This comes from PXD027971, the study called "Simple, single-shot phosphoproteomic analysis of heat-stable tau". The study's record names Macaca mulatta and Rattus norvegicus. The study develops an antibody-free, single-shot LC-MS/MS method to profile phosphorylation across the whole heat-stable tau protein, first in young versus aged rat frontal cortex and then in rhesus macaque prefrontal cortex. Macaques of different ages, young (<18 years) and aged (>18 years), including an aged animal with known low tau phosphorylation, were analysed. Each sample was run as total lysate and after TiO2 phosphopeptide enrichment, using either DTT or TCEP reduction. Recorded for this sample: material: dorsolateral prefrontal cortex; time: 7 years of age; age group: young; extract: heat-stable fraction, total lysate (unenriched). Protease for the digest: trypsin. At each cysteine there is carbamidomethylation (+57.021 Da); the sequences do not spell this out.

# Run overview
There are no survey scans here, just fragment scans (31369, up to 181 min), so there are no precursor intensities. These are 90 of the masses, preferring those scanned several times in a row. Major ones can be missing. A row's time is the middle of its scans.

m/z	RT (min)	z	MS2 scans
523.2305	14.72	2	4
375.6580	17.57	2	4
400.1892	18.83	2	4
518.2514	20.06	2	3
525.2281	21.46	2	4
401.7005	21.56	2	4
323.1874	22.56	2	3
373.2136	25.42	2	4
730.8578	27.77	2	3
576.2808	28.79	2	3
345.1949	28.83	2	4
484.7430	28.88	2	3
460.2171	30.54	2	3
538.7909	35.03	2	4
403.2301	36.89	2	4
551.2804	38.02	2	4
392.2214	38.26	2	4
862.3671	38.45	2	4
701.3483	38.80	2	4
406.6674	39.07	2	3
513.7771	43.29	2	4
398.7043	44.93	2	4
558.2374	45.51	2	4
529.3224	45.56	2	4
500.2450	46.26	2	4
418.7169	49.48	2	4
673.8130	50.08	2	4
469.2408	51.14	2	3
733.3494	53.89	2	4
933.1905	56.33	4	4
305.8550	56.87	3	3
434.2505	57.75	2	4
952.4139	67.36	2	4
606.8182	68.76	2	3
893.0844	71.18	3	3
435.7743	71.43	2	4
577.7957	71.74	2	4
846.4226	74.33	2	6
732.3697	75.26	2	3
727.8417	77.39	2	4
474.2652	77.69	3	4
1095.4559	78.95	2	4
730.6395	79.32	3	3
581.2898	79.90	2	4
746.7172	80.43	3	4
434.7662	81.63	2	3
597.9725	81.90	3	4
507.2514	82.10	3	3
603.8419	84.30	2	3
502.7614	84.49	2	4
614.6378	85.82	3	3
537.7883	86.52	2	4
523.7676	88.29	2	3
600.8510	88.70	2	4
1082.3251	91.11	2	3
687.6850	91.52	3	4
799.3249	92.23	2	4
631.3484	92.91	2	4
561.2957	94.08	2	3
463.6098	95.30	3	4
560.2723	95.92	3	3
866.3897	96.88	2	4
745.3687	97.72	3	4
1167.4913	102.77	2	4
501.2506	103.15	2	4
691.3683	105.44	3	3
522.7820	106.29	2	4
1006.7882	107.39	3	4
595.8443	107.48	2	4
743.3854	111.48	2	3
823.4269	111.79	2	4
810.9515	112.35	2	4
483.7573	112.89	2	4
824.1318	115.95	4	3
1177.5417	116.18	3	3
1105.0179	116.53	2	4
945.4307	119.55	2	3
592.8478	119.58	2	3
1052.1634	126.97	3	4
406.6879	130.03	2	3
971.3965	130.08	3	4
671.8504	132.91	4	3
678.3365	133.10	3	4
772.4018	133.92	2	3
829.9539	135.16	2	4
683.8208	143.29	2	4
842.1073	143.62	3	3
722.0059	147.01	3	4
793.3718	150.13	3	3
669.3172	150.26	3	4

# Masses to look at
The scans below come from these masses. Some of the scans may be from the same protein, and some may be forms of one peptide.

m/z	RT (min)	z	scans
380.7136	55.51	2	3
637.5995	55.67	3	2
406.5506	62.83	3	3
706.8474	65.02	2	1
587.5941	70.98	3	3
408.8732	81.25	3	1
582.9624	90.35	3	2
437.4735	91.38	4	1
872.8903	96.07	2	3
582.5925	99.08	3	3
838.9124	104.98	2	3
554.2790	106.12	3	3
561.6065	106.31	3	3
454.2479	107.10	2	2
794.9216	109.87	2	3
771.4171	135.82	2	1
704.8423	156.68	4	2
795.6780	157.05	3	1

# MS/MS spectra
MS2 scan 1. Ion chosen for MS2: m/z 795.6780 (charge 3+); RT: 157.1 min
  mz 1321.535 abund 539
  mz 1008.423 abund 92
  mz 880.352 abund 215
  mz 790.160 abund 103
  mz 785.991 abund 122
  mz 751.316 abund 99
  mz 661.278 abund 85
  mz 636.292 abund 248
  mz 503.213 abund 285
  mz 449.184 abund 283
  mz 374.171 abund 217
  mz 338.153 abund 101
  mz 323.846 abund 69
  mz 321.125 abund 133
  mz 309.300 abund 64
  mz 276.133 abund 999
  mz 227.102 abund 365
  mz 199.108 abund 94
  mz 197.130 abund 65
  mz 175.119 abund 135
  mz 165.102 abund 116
Best hit: [+42.0106]-MFQIPEFEPSEQEDSSSAER, probability 0.90
From: Bcl2 antagonist of cell death (EGK_06063, G7NCI9)
Annotated peaks: 175.119 y1, 636.292 y6, 751.316 y7, 880.352 y8, 1008.423 y9, 1321.535 y12, 661.278 y12 2+, 321.125 b2, 449.184 b3, 199.108 int. PE-CO, 227.102 int. PE, 276.133 int. FQ, 374.171 int. PEF, 503.213 int. PEFE

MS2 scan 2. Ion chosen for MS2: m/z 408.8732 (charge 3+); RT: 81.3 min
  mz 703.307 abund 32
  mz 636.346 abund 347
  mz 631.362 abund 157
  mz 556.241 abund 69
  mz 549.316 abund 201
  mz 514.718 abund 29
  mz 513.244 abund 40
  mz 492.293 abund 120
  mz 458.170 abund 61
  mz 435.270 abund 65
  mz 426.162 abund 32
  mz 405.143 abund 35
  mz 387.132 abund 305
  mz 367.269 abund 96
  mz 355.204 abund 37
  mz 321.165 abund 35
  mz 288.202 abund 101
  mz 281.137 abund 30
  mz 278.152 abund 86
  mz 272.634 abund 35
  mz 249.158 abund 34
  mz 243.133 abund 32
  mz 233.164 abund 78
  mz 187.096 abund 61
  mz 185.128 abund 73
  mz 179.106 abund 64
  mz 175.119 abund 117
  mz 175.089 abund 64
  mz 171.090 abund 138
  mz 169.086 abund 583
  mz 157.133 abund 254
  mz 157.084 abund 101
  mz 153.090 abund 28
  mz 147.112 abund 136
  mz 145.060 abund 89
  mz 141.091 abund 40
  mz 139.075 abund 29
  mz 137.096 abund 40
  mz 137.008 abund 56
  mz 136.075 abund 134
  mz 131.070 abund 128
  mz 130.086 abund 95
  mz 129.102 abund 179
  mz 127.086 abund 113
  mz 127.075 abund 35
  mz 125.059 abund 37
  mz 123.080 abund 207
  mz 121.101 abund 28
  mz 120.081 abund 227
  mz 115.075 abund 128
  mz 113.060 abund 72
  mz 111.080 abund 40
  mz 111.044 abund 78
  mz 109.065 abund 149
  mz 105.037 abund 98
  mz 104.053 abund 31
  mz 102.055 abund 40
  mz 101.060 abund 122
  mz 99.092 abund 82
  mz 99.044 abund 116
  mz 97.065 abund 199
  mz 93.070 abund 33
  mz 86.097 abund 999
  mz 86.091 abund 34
Best hit: EQM[+15.9949]AISGGFIR, probability 0.99
From: Synaptosomal-associated protein 25 (SNAP25, P60877)
Annotated peaks: 175.119 y1, 288.202 y2, 435.270 y3, 492.293 y4, 549.316 y5, 636.346 y6, 405.143 b3, 387.132 b3-H2O, 458.170 b4-H2O, 102.055 a1, 86.097 imm(L/I), 104.053 imm(M), 120.081 imm(F)

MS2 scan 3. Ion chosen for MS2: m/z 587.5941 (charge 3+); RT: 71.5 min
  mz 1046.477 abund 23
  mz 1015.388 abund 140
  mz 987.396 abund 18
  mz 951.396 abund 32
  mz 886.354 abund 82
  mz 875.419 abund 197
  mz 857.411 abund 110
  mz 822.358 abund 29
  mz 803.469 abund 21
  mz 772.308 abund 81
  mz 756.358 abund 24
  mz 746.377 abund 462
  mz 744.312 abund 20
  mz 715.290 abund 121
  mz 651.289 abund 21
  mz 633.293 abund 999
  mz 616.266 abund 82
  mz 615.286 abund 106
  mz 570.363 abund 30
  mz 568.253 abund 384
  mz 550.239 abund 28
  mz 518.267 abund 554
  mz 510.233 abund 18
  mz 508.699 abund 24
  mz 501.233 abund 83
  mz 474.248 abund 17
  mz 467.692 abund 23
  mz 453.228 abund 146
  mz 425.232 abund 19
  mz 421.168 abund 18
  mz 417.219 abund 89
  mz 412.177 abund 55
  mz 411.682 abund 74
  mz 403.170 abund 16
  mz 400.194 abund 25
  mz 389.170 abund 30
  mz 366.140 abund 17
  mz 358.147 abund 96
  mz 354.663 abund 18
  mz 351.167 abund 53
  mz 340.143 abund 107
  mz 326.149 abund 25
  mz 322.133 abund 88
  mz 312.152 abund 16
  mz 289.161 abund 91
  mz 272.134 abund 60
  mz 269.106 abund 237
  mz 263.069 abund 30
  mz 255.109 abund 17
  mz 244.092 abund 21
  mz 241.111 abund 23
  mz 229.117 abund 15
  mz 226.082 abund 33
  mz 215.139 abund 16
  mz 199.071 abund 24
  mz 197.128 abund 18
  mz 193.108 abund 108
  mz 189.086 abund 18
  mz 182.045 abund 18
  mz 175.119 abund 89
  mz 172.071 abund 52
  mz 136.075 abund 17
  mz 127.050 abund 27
Best hit: HMALDM[+15.9949]GNEIDTQNR, probability 0.99
From: Synaptosomal-associated protein 25 (SNAP25, P60877)
Annotated peaks: 175.119 y1, 289.161 y2, 417.219 y3, 518.267 y4, 633.293 y5, 746.377 y6, 875.419 y7, 1046.477 y9, 269.106 b2, 340.143 b3, 453.228 b4, 568.253 b5, 715.290 b6, 358.147 b6 2+, 772.308 b7, 886.354 b8, 1015.388 b9, 272.134 y2-NH3, 400.194 y3-NH3, 615.286 y5-H2O, 616.266 y5-NH3, 857.411 y7-H2O, 322.133 b3-H2O, 550.239 b5-H2O, 651.289 b6-CH4SO, 822.358 b8-CH4SO, 951.396 b9-CH4SO, 241.111 a2, 425.232 a4, 744.312 a7, 987.396 a9, 172.071 int. GN, 226.082 int. NE-H2O, 229.117 int. LD, 244.092 int. NE, 263.069 int. DM[+15.9949]

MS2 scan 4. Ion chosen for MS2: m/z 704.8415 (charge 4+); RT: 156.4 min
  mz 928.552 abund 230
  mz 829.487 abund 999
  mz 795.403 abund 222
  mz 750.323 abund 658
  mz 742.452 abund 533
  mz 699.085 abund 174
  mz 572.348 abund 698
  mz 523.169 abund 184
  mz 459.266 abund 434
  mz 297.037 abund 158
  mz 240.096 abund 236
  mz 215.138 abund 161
Best hit: VTNDARENEMDENLEQVSGIIGNLR, probability 0.60
From: Synaptosomal-associated protein 25 (SNAP25, P60877), if the peptide is right
Annotated peaks: 459.266 y4, 572.348 y5, 742.452 y7, 829.487 y8, 928.552 y9

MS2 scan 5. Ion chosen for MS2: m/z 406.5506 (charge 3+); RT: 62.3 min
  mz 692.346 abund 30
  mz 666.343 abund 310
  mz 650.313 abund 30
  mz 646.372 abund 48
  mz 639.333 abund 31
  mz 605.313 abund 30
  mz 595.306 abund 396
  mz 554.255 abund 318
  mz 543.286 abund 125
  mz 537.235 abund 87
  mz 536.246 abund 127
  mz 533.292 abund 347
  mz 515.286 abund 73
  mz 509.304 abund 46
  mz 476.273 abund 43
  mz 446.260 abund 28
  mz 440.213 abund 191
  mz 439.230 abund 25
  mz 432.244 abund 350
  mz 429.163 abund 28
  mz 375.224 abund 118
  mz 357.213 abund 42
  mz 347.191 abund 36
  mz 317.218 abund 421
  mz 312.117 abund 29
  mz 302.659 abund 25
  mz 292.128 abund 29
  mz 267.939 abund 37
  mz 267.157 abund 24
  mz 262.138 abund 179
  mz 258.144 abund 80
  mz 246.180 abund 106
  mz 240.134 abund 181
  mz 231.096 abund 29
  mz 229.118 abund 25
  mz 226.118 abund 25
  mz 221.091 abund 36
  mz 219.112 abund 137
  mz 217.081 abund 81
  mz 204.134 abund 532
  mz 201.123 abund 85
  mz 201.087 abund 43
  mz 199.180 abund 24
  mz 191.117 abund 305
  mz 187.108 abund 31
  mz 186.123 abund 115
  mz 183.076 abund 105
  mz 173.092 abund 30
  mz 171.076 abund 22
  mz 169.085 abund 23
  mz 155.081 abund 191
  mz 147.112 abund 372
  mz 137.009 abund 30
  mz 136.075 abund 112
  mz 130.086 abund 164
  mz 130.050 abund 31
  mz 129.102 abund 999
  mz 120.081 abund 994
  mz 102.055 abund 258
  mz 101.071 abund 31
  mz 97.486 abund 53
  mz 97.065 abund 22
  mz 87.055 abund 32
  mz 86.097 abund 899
Best hit: EAEKNLTDLGK, probability 0.99
From: Synaptosomal-associated protein 25 (SNAP25, P60877)
Annotated peaks: 147.112 y1, 204.134 y2, 317.218 y3, 432.244 y4, 533.292 y5, 646.372 y6, 201.087 b2, 129.102 y1-H2O, 130.086 y1-NH3, 186.123 y2-H2O, 187.108 y2-NH3, 515.286 y5-H2O, 258.144 y5-H2O 2+, 183.076 b2-H2O, 312.117 b3-H2O, 440.213 b4-H2O, 554.255 b5-H2O, 102.055 a1, 173.092 a2, 201.123 int. DL-CO, 217.081 int. TD, 229.118 int. DL, 86.097 imm(L/I), 87.055 imm(N)

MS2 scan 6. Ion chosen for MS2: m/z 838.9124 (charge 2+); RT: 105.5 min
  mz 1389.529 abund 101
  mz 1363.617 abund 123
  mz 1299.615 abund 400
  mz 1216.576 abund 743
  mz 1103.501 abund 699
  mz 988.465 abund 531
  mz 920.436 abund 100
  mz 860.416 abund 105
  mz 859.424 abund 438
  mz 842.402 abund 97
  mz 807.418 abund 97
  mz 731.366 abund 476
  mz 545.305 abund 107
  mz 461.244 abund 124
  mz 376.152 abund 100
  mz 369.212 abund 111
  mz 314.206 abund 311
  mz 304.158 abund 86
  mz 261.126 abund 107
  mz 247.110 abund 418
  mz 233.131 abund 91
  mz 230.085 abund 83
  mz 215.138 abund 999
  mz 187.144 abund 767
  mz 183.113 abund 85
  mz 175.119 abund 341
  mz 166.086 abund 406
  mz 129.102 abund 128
Best hit: TLVM[+15.9949]LDEQGEQLER, probability 0.99
From: Synaptosomal-associated protein 25 (SNAP25, P60877)
Annotated peaks: 175.119 y1, 304.158 y2, 545.305 y4, 731.366 y6, 859.424 y7, 988.465 y8, 1103.501 y9, 1216.576 y10, 1363.617 y11, 215.138 b2, 314.206 b3, 461.244 b4, 842.402 y7-NH3, 1299.615 y11-CH4SO, 187.144 a2, 233.131 int. M[+15.9949]L-CO, 247.110 int. VM[+15.9949], 261.126 int. M[+15.9949]L, 376.152 int. M[+15.9949]LD

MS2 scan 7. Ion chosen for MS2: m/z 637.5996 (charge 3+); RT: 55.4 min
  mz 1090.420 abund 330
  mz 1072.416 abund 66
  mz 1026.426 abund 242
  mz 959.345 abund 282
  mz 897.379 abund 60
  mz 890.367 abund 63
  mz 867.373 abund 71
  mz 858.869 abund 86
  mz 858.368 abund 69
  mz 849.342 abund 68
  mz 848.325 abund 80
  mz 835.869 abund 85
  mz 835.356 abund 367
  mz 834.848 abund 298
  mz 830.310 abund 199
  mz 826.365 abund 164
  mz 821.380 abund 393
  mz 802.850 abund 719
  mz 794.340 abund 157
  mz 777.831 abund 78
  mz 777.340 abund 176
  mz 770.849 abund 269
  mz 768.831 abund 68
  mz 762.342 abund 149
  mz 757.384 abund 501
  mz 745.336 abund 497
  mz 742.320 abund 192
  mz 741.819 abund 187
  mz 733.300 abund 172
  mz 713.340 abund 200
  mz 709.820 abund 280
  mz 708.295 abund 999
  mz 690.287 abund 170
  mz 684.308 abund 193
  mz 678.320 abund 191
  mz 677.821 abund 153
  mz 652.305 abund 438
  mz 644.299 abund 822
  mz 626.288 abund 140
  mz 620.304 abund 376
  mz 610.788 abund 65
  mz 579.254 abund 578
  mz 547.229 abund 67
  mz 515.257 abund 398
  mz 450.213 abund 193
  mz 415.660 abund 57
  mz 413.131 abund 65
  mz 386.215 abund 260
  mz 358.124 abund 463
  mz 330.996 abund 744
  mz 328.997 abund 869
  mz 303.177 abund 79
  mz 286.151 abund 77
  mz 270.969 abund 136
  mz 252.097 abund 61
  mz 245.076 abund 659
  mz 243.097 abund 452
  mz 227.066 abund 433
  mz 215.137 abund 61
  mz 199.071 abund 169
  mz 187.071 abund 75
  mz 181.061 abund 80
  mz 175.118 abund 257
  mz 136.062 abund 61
Best hit: [+42.0106]-AEDADM[+15.9949]RNELEEM[+15.9949]QR, probability 0.99
From: Synaptosomal-associated protein 25 (SNAP25, P60877)
Annotated peaks: 175.118 y1, 303.177 y2, 450.213 y3, 579.254 y4, 708.295 y5, 821.380 y6, 610.788 y9 2+, 684.308 y10 2+, 741.819 y11 2+, 777.340 y12 2+, 834.848 y13 2+, 243.097 b2, 358.124 b3, 1090.420 b9, 286.151 y2-NH3, 386.215 y3-CH4SO, 515.257 y4-CH4SO, 644.299 y5-CH4SO, 690.287 y5-H2O, 757.384 y6-CH4SO, 652.305 y10-CH4SO 2+, 709.820 y11-CH4SO 2+, 733.300 y11-NH3 2+, 745.336 y12-CH4SO 2+, 768.831 y12-NH3 2+, 802.850 y13-CH4SO 2+, 890.367 y14-H2O 2+, 547.229 int. M[+15.9949]RNE, 742.320 y11 2+ M+1, 835.356 y13 2+ M+1

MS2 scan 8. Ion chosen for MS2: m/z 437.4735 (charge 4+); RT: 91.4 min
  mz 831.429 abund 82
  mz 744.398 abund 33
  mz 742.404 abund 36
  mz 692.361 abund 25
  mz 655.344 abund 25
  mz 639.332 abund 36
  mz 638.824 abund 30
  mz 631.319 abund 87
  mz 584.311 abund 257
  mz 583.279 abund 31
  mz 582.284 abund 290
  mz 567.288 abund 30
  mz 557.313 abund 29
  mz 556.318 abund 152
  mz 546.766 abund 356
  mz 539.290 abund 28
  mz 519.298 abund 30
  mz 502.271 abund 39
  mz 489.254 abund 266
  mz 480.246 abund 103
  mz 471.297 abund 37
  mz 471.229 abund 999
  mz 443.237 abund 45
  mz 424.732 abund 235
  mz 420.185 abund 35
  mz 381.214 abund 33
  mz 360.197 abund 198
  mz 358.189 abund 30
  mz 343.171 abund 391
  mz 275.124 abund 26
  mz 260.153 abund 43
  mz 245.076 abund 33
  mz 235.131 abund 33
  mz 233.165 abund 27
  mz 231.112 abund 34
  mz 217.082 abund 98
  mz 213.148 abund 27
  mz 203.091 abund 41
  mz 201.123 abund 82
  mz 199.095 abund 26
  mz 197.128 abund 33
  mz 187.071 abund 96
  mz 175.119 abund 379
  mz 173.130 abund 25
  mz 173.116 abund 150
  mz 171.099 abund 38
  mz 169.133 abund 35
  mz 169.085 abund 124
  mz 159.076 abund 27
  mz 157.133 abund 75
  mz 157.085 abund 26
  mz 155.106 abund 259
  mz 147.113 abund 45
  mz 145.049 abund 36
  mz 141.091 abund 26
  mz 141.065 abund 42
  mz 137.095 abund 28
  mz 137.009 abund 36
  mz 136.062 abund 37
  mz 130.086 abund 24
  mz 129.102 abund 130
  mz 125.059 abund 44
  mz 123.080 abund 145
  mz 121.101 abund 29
Best hit: RADQLADESLESTRR, probability 0.99
From: Synaptosomal-associated protein 25 (SNAP25, P60877)
Annotated peaks: 175.119 y1, 519.298 y4, 260.153 y4 2+, 381.214 y6 2+, 424.732 y7 2+, 489.254 y8 2+, 546.766 y9 2+, 582.284 y10 2+, 638.824 y11 2+, 343.171 b3, 471.229 b4, 584.311 b5, 655.344 b6, 502.271 y4-NH3, 631.319 y5-NH3, 744.398 y6-NH3, 831.429 y7-NH3, 480.246 y8-H2O 2+, 567.288 b5-NH3, 443.237 a4, 556.318 a5, 159.076 int. AD-CO, 173.130 int. SL-CO, 187.071 int. AD, 201.123 int. SL, 217.082 int. ES, 245.076 int. DE

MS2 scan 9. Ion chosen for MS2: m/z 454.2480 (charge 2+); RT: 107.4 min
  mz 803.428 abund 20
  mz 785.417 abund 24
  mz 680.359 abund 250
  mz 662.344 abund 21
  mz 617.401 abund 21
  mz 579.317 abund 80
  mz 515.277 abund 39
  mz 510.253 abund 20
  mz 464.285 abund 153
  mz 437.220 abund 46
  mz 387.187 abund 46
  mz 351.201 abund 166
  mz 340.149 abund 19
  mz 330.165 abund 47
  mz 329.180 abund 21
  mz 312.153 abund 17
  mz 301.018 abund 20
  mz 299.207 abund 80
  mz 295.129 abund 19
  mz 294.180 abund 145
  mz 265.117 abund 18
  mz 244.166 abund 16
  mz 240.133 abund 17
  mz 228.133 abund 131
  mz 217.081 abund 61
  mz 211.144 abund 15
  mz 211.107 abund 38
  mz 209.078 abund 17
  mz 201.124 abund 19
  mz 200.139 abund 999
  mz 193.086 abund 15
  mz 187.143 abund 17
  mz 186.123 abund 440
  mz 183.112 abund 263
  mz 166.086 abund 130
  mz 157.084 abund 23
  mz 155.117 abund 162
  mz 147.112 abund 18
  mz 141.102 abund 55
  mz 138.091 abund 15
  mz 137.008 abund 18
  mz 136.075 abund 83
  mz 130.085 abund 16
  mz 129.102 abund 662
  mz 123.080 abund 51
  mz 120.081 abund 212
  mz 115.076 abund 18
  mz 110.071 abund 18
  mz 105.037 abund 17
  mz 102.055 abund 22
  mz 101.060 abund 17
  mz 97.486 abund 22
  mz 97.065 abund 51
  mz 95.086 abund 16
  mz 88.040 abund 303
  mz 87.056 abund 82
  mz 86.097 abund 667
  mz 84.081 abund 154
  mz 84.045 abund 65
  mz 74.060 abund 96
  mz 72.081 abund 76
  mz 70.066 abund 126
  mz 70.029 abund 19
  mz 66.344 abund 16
Best hit: NLTDLGKF, probability 0.99
From: Synaptosomal-associated protein 25 (SNAP25, P60877)
Annotated peaks: 166.086 y1, 294.180 y2, 351.201 y3, 464.285 y4, 579.317 y5, 680.359 y6, 228.133 b2, 329.180 b3, 662.344 y6-H2O, 211.107 b2-NH3, 312.153 b3-NH3, 87.056 a1, 200.139 a2, 186.123 int. GK, 217.081 int. TD, 299.207 int. LGK, 330.165 int. LTD, 387.187 int. TDLG, 74.060 imm(T), 84.081 imm(K-NH3), 86.097 imm(L/I), 88.040 imm(D), 120.081 imm(F)

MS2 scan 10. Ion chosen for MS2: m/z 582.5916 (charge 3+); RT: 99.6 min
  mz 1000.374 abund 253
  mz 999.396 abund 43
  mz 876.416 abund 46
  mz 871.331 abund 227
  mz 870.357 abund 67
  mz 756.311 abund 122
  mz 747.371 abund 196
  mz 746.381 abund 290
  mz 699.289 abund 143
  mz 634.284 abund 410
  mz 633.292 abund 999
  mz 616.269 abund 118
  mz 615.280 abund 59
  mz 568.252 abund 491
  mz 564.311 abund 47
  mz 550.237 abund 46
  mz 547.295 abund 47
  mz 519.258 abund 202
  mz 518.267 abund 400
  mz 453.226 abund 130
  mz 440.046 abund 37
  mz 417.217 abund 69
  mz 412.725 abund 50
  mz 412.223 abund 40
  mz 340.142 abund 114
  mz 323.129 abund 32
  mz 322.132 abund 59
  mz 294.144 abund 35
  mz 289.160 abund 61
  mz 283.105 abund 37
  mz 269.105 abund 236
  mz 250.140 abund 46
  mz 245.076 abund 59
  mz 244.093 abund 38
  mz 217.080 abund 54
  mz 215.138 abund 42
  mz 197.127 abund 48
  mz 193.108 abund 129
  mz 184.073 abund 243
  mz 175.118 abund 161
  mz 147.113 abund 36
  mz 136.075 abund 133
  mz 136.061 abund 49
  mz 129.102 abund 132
Against scan 3, the neutral mass is about 15.01 Da lighter. Shared peaks include that scan's b4, b5, y1, y2, y3, y4, y5 and y6. Moved by the same mass: that scan's b8 to 871.331, b9 to 1000.374.
Best hit: HMALDMGN[+0.9840]EIDTQNR, probability 0.85
From: Synaptosomal-associated protein 25 (SNAP25, P60877)
Annotated peaks: 175.118 y1, 289.160 y2, 417.217 y3, 518.267 y4, 633.292 y5, 746.381 y6, 269.105 b2, 340.142 b3, 453.226 b4, 568.252 b5, 699.289 b6, 756.311 b7, 871.331 b8, 1000.374 b9, 615.280 y5-H2O, 616.269 y5-NH3, 322.132 b3-H2O, 550.237 b5-H2O, 217.080 int. DT, 245.076 int. N[+0.9840]E

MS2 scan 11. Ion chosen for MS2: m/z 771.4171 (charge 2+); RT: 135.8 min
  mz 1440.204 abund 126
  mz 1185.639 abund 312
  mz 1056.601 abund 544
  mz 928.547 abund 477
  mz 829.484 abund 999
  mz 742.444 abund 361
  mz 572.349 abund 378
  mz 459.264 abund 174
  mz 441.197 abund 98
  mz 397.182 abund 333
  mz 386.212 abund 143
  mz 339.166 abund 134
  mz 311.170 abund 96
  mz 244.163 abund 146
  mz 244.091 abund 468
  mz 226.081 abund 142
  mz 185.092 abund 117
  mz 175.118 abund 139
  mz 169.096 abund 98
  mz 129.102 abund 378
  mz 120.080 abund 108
Best hit: ENLEQVSGIIGNLR, probability 0.99
From: Synaptosomal-associated protein 25 (SNAP25, P60877)
Annotated peaks: 175.118 y1, 459.264 y4, 572.349 y5, 742.444 y7, 829.484 y8, 928.547 y9, 1056.601 y10, 1185.639 y11, 244.091 b2, 226.081 b2-H2O, 339.166 b3-H2O

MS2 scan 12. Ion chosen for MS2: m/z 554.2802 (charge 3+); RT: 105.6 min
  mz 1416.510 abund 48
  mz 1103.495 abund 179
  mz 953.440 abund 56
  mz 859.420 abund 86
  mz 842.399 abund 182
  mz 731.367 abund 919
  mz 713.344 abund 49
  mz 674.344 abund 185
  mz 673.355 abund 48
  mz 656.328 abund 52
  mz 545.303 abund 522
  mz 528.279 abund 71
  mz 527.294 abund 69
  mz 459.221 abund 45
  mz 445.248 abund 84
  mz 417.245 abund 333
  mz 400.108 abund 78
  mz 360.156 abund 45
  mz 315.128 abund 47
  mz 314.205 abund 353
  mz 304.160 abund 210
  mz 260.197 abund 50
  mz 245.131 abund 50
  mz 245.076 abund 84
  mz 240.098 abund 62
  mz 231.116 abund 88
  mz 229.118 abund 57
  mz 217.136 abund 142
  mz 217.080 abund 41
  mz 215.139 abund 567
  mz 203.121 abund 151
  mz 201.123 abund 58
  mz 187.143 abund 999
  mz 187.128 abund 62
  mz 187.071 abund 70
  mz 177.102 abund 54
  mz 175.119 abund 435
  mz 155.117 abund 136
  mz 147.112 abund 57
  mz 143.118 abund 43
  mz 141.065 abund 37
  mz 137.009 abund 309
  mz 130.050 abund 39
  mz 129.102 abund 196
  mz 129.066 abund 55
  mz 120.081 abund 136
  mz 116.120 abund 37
Relative to scan 6, the neutral mass is about 15.99 Da lighter. Recurring here: that scan's b2, b3, y1, y2, y4, y6, y7 and y9. Moved by the same mass: scan 6's b4 to 445.248.
Best hit: TLVMLDEQGEQLER, probability 0.99
From: Synaptosomal-associated protein 25 (SNAP25, P60877)
Annotated peaks: 175.119 y1, 304.160 y2, 417.245 y3, 545.303 y4, 674.344 y5, 731.367 y6, 859.420 y7, 1103.495 y9, 215.139 b2, 314.205 b3, 445.248 b4, 673.355 b6, 527.294 y4-H2O, 528.279 y4-NH3, 656.328 y5-H2O, 842.399 y7-NH3, 187.143 a2, 187.071 int. GE, 201.123 int. LD-CO, 203.121 int. VM-CO, 217.080 int. DE-CO, 217.136 int. ML-CO, 229.118 int. LD, 231.116 int. VM, 245.076 int. DE, 245.131 int. ML, 315.128 int. EQG, 360.156 int. MLD

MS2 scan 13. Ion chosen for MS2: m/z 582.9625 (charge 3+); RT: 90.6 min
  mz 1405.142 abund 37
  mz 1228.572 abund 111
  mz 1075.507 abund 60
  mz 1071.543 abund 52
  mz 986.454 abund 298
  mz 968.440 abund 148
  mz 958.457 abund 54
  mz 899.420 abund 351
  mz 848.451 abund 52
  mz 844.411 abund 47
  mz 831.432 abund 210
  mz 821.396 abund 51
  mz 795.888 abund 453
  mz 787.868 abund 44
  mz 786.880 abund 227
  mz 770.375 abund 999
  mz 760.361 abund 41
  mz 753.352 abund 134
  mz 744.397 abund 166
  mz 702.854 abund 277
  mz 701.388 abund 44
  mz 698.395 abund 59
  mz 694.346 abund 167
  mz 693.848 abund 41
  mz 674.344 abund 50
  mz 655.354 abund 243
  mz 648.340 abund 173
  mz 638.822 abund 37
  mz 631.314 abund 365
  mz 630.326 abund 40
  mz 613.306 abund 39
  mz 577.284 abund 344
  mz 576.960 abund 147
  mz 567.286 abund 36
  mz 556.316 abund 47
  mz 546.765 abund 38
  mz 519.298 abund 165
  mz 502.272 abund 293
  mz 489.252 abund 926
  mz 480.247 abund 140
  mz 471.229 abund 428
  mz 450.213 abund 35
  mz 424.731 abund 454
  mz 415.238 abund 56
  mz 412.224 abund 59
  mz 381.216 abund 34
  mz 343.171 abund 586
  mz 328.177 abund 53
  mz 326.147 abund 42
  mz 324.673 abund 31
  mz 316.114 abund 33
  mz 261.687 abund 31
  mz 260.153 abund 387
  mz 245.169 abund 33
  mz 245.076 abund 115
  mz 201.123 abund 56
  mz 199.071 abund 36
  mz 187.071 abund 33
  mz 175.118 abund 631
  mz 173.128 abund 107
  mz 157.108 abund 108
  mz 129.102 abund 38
Same neutral mass as scan 8, in a different charge state. Recurring here: scan 8's y1, y4, y4 2+, y6 2+, y7 2+, y8 2+, y9 2+ and y11 2+.
Best hit: RADQLADESLESTRR, probability 0.99
From: Synaptosomal-associated protein 25 (SNAP25, P60877)
Annotated peaks: 175.118 y1, 519.298 y4, 260.153 y4 2+, 648.340 y5, 324.673 y5 2+, 381.216 y6 2+, 848.451 y7, 424.731 y7 2+, 489.252 y8 2+, 546.765 y9 2+, 638.822 y11 2+, 702.854 y12 2+, 760.361 y13 2+, 795.888 y14 2+, 343.171 b3, 471.229 b4, 655.354 b6, 328.177 b6 2+, 770.375 b7, 899.420 b8, 450.213 b8 2+, 986.454 b9, 1228.572 b11, 786.880 b14 2+, 157.108 y1-H2O, 415.238 y3-NH3, 502.272 y4-NH3, 630.326 y5-H2O, 631.314 y5-NH3, 744.397 y6-NH3, 831.432 y7-NH3, 480.247 y8-H2O 2+, 1075.507 y9-NH3, 693.848 y12-H2O 2+, 694.346 y12-NH3 2+, 326.147 b3-NH3, 567.286 b5-NH3, 753.352 b7-NH3, 968.440 b9-H2O, 958.457 a9, 576.960 p-H2O 3+, 577.284 p-NH3 3+, 173.128 int. SL-CO, 187.071 int. AD, 201.123 int. SL, 245.076 int. DE, 316.114 int. ADE

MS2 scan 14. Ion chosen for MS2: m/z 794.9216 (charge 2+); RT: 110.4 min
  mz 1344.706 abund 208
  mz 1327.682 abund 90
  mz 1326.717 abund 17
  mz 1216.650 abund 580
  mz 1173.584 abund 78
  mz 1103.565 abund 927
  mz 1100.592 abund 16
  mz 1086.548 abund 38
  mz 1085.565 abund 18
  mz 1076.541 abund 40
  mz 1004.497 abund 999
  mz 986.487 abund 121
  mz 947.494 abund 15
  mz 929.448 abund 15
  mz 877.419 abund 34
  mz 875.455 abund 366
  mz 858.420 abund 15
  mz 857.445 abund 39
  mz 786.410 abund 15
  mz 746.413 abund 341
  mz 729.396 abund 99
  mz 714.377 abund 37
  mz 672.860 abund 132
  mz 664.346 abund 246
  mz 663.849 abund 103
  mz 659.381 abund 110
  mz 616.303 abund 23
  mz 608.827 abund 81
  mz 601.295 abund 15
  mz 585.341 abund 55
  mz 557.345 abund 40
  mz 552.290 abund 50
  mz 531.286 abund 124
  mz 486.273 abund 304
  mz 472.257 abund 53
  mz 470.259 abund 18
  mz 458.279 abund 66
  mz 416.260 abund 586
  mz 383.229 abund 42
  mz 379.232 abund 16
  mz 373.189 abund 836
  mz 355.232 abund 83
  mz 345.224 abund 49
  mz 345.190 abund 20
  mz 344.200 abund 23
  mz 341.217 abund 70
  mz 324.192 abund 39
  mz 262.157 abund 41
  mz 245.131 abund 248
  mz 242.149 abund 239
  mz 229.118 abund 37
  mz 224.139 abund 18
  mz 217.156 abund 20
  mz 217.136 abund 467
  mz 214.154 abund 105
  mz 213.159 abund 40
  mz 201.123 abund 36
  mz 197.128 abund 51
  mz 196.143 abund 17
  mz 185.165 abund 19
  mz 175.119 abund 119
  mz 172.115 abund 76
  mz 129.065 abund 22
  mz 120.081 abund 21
Best hit: MLQLVEESKDAGIR, probability 0.99
From: Synaptosomal-associated protein 25 (SNAP25, P60877)
Annotated peaks: 175.119 y1, 345.224 y3, 416.260 y4, 531.286 y5, 659.381 y6, 746.413 y7, 875.455 y8, 1004.497 y9, 1103.565 y10, 552.290 y10 2+, 1216.650 y11, 608.827 y11 2+, 1344.706 y12, 672.860 y12 2+, 729.396 y13 2+, 245.131 b2, 373.189 b3, 486.273 b4, 585.341 b5, 714.377 b6, 1173.584 b10, 857.445 y8-H2O, 858.420 y8-NH3, 986.487 y9-H2O, 1086.548 y10-NH3, 1327.682 y12-NH3, 663.849 y12-H2O 2+, 664.346 y12-NH3 2+, 217.136 a2, 458.279 a4, 557.345 a5, 786.410 p-NH3 2+, 129.065 int. AG, 185.165 int. LV-CO, 201.123 int. VE-CO, 213.159 int. LV, 214.154 int. LQ-CO, 229.118 int. VE, 242.149 int. LQ, 341.217 int. QLV, 355.232 int. LQL, 470.259 int. QLVE

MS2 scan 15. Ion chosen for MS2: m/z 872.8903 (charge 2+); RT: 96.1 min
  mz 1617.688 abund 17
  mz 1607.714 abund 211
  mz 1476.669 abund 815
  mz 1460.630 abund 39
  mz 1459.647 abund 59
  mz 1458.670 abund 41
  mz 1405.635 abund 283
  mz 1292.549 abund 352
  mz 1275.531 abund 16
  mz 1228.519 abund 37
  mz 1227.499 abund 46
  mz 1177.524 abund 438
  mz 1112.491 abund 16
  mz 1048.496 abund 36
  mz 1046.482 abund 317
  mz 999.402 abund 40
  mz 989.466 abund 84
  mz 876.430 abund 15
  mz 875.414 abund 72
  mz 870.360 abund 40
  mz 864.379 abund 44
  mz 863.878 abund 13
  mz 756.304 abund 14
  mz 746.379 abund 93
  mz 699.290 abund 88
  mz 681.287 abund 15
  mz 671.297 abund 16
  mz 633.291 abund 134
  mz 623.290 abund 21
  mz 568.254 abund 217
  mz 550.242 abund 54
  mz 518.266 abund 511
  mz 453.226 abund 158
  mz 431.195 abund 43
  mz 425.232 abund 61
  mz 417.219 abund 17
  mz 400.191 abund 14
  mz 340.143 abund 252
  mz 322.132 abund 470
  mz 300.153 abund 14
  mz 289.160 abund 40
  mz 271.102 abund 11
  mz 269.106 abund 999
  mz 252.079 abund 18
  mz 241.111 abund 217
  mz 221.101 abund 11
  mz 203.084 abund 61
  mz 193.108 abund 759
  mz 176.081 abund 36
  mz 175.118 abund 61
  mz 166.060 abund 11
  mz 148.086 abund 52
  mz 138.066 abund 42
Against scan 10, the neutral mass is about 0.99 Da lighter. Shared peaks include scan 10's b6, b7, y1, y2, y3, y4, y5 and y6. Moved by the same mass: scan 10's b8 to 870.360, b9 to 999.402.
Best hit: HMALDMGNEIDTQNR, probability 0.99
From: Synaptosomal-associated protein 25 (SNAP25, P60877)
Annotated peaks: 175.118 y1, 289.160 y2, 417.219 y3, 518.266 y4, 633.291 y5, 746.379 y6, 875.414 y7, 989.466 y8, 1046.482 y9, 1177.524 y10, 1292.549 y11, 1405.635 y12, 1476.669 y13, 1607.714 y14, 269.106 b2, 340.143 b3, 453.226 b4, 568.254 b5, 699.290 b6, 756.304 b7, 870.360 b8, 999.402 b9, 1112.491 b10, 1227.499 b11, 400.191 y3-NH3, 1275.531 y11-NH3, 1458.670 y13-H2O, 1459.647 y13-NH3, 322.132 b3-H2O, 550.242 b5-H2O, 681.287 b6-H2O, 241.111 a2, 425.232 a4, 671.297 a6, 863.878 p-H2O 2+, 864.379 p-NH3 2+, 203.084 int. MA, 300.153 int. ALD, 431.195 int. MALD

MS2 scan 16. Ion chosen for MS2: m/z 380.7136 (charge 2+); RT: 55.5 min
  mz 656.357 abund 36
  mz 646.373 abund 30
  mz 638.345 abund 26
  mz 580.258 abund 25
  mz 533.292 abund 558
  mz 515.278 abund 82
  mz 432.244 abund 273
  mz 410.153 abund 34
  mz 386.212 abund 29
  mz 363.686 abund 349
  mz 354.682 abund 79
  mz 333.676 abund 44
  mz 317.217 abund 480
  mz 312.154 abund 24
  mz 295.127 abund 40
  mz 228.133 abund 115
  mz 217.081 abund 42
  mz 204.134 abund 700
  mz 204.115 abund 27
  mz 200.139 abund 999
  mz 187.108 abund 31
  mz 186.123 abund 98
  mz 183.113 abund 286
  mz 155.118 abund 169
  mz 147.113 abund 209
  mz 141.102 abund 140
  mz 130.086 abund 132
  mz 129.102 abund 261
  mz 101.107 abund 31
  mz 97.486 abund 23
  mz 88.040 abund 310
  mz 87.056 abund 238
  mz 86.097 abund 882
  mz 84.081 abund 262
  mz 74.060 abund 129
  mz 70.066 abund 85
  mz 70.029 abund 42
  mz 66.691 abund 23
Relative to scan 9, the neutral mass is about 147.07 Da lighter. Recurring here: scan 9's b2. Shifted by that mass: that scan's y2 to 147.113 (y1 here), y3 to 204.134 (y2 here), y4 to 317.217 (y3 here), y5 to 432.244 (y4 here), y6 to 533.292 (y5 here).
Best hit: NLTDLGK, probability 0.99
From: Synaptosomal-associated protein 25 (SNAP25, P60877)
Annotated peaks: 147.113 y1, 204.134 y2, 317.217 y3, 432.244 y4, 533.292 y5, 646.373 y6, 228.133 b2, 129.102 y1-H2O, 130.086 y1-NH3, 186.123 y2-H2O, 187.108 y2-NH3, 515.278 y5-H2O, 312.154 b3-NH3, 87.056 a1, 200.139 a2, 217.081 int. TD, 74.060 imm(T), 84.081 imm(K-NH3), 86.097 imm(L/I), 88.040 imm(D), 101.107 imm(K)

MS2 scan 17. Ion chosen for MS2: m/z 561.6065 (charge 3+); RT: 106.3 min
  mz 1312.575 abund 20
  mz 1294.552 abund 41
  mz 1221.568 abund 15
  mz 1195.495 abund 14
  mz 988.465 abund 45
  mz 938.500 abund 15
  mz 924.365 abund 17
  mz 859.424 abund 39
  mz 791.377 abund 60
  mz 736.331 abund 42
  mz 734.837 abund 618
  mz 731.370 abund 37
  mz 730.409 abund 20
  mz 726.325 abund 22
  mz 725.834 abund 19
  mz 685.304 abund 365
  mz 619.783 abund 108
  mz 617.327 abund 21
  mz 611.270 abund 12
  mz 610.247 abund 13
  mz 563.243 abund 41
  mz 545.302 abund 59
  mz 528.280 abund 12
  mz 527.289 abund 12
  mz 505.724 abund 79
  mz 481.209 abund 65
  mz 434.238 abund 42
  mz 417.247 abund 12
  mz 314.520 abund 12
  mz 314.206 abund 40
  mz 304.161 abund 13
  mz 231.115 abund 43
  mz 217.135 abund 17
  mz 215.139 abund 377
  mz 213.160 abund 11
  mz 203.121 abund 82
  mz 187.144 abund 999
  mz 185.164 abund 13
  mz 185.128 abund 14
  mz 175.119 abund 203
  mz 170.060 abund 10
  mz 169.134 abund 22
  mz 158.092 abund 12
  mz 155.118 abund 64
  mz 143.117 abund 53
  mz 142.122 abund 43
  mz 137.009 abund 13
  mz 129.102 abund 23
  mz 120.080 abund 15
Relative to scan 12, the neutral mass is about 21.98 Da heavier. Shared peaks include scan 12's b2, b3, y1, y2, y3, y4, y6 and y7.
Best hit: TLVMLDEQGEQLER plus a sodium ion in place of a proton (+21.982 Da), site not determined, probability 0.90
From: Synaptosomal-associated protein 25 (SNAP25, P60877)
Annotated peaks: 175.119 y1, 304.161 y2, 417.247 y3, 545.302 y4, 731.370 y6, 859.424 y7, 505.724 y8 2+, 563.243 y9 2+, 619.783 y10 2+, 685.304 y11 2+, 734.837 y12 2+, 791.377 y13 2+, 215.139 b2, 314.206 b3, 158.092 y1-NH3, 527.289 y4-H2O, 528.280 y4-NH3, 611.270 y10-NH3 2+, 725.834 y12-H2O 2+, 726.325 y12-NH3 2+, 187.144 a2, 185.164 int. LV-CO, 203.121 int. VM-CO, 213.160 int. LV, 231.115 int. VM

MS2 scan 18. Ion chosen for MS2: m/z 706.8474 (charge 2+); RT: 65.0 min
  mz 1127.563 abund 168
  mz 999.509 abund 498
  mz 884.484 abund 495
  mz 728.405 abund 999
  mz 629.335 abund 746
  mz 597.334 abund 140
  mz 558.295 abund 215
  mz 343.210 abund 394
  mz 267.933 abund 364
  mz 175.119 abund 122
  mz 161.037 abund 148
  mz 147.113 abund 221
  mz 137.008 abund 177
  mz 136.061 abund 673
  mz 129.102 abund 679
Best hit: GNNQDGVVASQPAR, probability 0.99
From: Synaptosomal-associated protein 25 (SNAP25, P60877)
Annotated peaks: 175.119 y1, 343.210 y3, 558.295 y5, 629.335 y6, 728.405 y7, 884.484 y9, 999.509 y10, 1127.563 y11

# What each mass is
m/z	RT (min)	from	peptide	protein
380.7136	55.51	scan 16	NLTDLGK	SNAP25
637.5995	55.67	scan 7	[+42.0106]-AEDADM[+15.9949]RNELEEM[+15.9949]QR	SNAP25
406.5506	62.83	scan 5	EAEKNLTDLGK	SNAP25
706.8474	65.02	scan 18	GNNQDGVVASQPAR	SNAP25
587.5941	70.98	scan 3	HMALDM[+15.9949]GNEIDTQNR	SNAP25
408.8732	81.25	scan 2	EQM[+15.9949]AISGGFIR	SNAP25
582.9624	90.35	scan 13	RADQLADESLESTRR	SNAP25
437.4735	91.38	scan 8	RADQLADESLESTRR	SNAP25
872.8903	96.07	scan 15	HMALDMGNEIDTQNR	SNAP25
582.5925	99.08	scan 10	HMALDMGN[+0.9840]EIDTQNR	SNAP25
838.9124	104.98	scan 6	TLVM[+15.9949]LDEQGEQLER	SNAP25
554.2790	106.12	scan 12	TLVMLDEQGEQLER	SNAP25
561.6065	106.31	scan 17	TLVMLDEQGEQLER with a sodium ion in place of a proton (+21.982 Da); the site is not settled	SNAP25
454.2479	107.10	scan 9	NLTDLGKF	SNAP25
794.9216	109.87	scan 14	MLQLVEESKDAGIR	SNAP25
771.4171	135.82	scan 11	ENLEQVSGIIGNLR	SNAP25
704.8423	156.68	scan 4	VTNDARENEMDENLEQVSGIIGNLR (uncertain)	SNAP25, if the peptide is right
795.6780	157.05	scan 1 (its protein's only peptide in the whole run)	[+42.0106]-MFQIPEFEPSEQEDSSSAER	Bcl2 antagonist of cell death (G7NCI9) (rests on one peptide)

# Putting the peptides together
- Scans 2, 3, 5, 6, 7, 8, 9, 10, 11, 12, 13, 14, 15, 16, 17 and 18: 11 peptides of Synaptosomal-associated protein 25 (SNAP25, P60877). These scans cover residues 2-59, 73-84, 106-119, 125-135 and 148-176 of its 206 residues. Scan 4 may belong here too.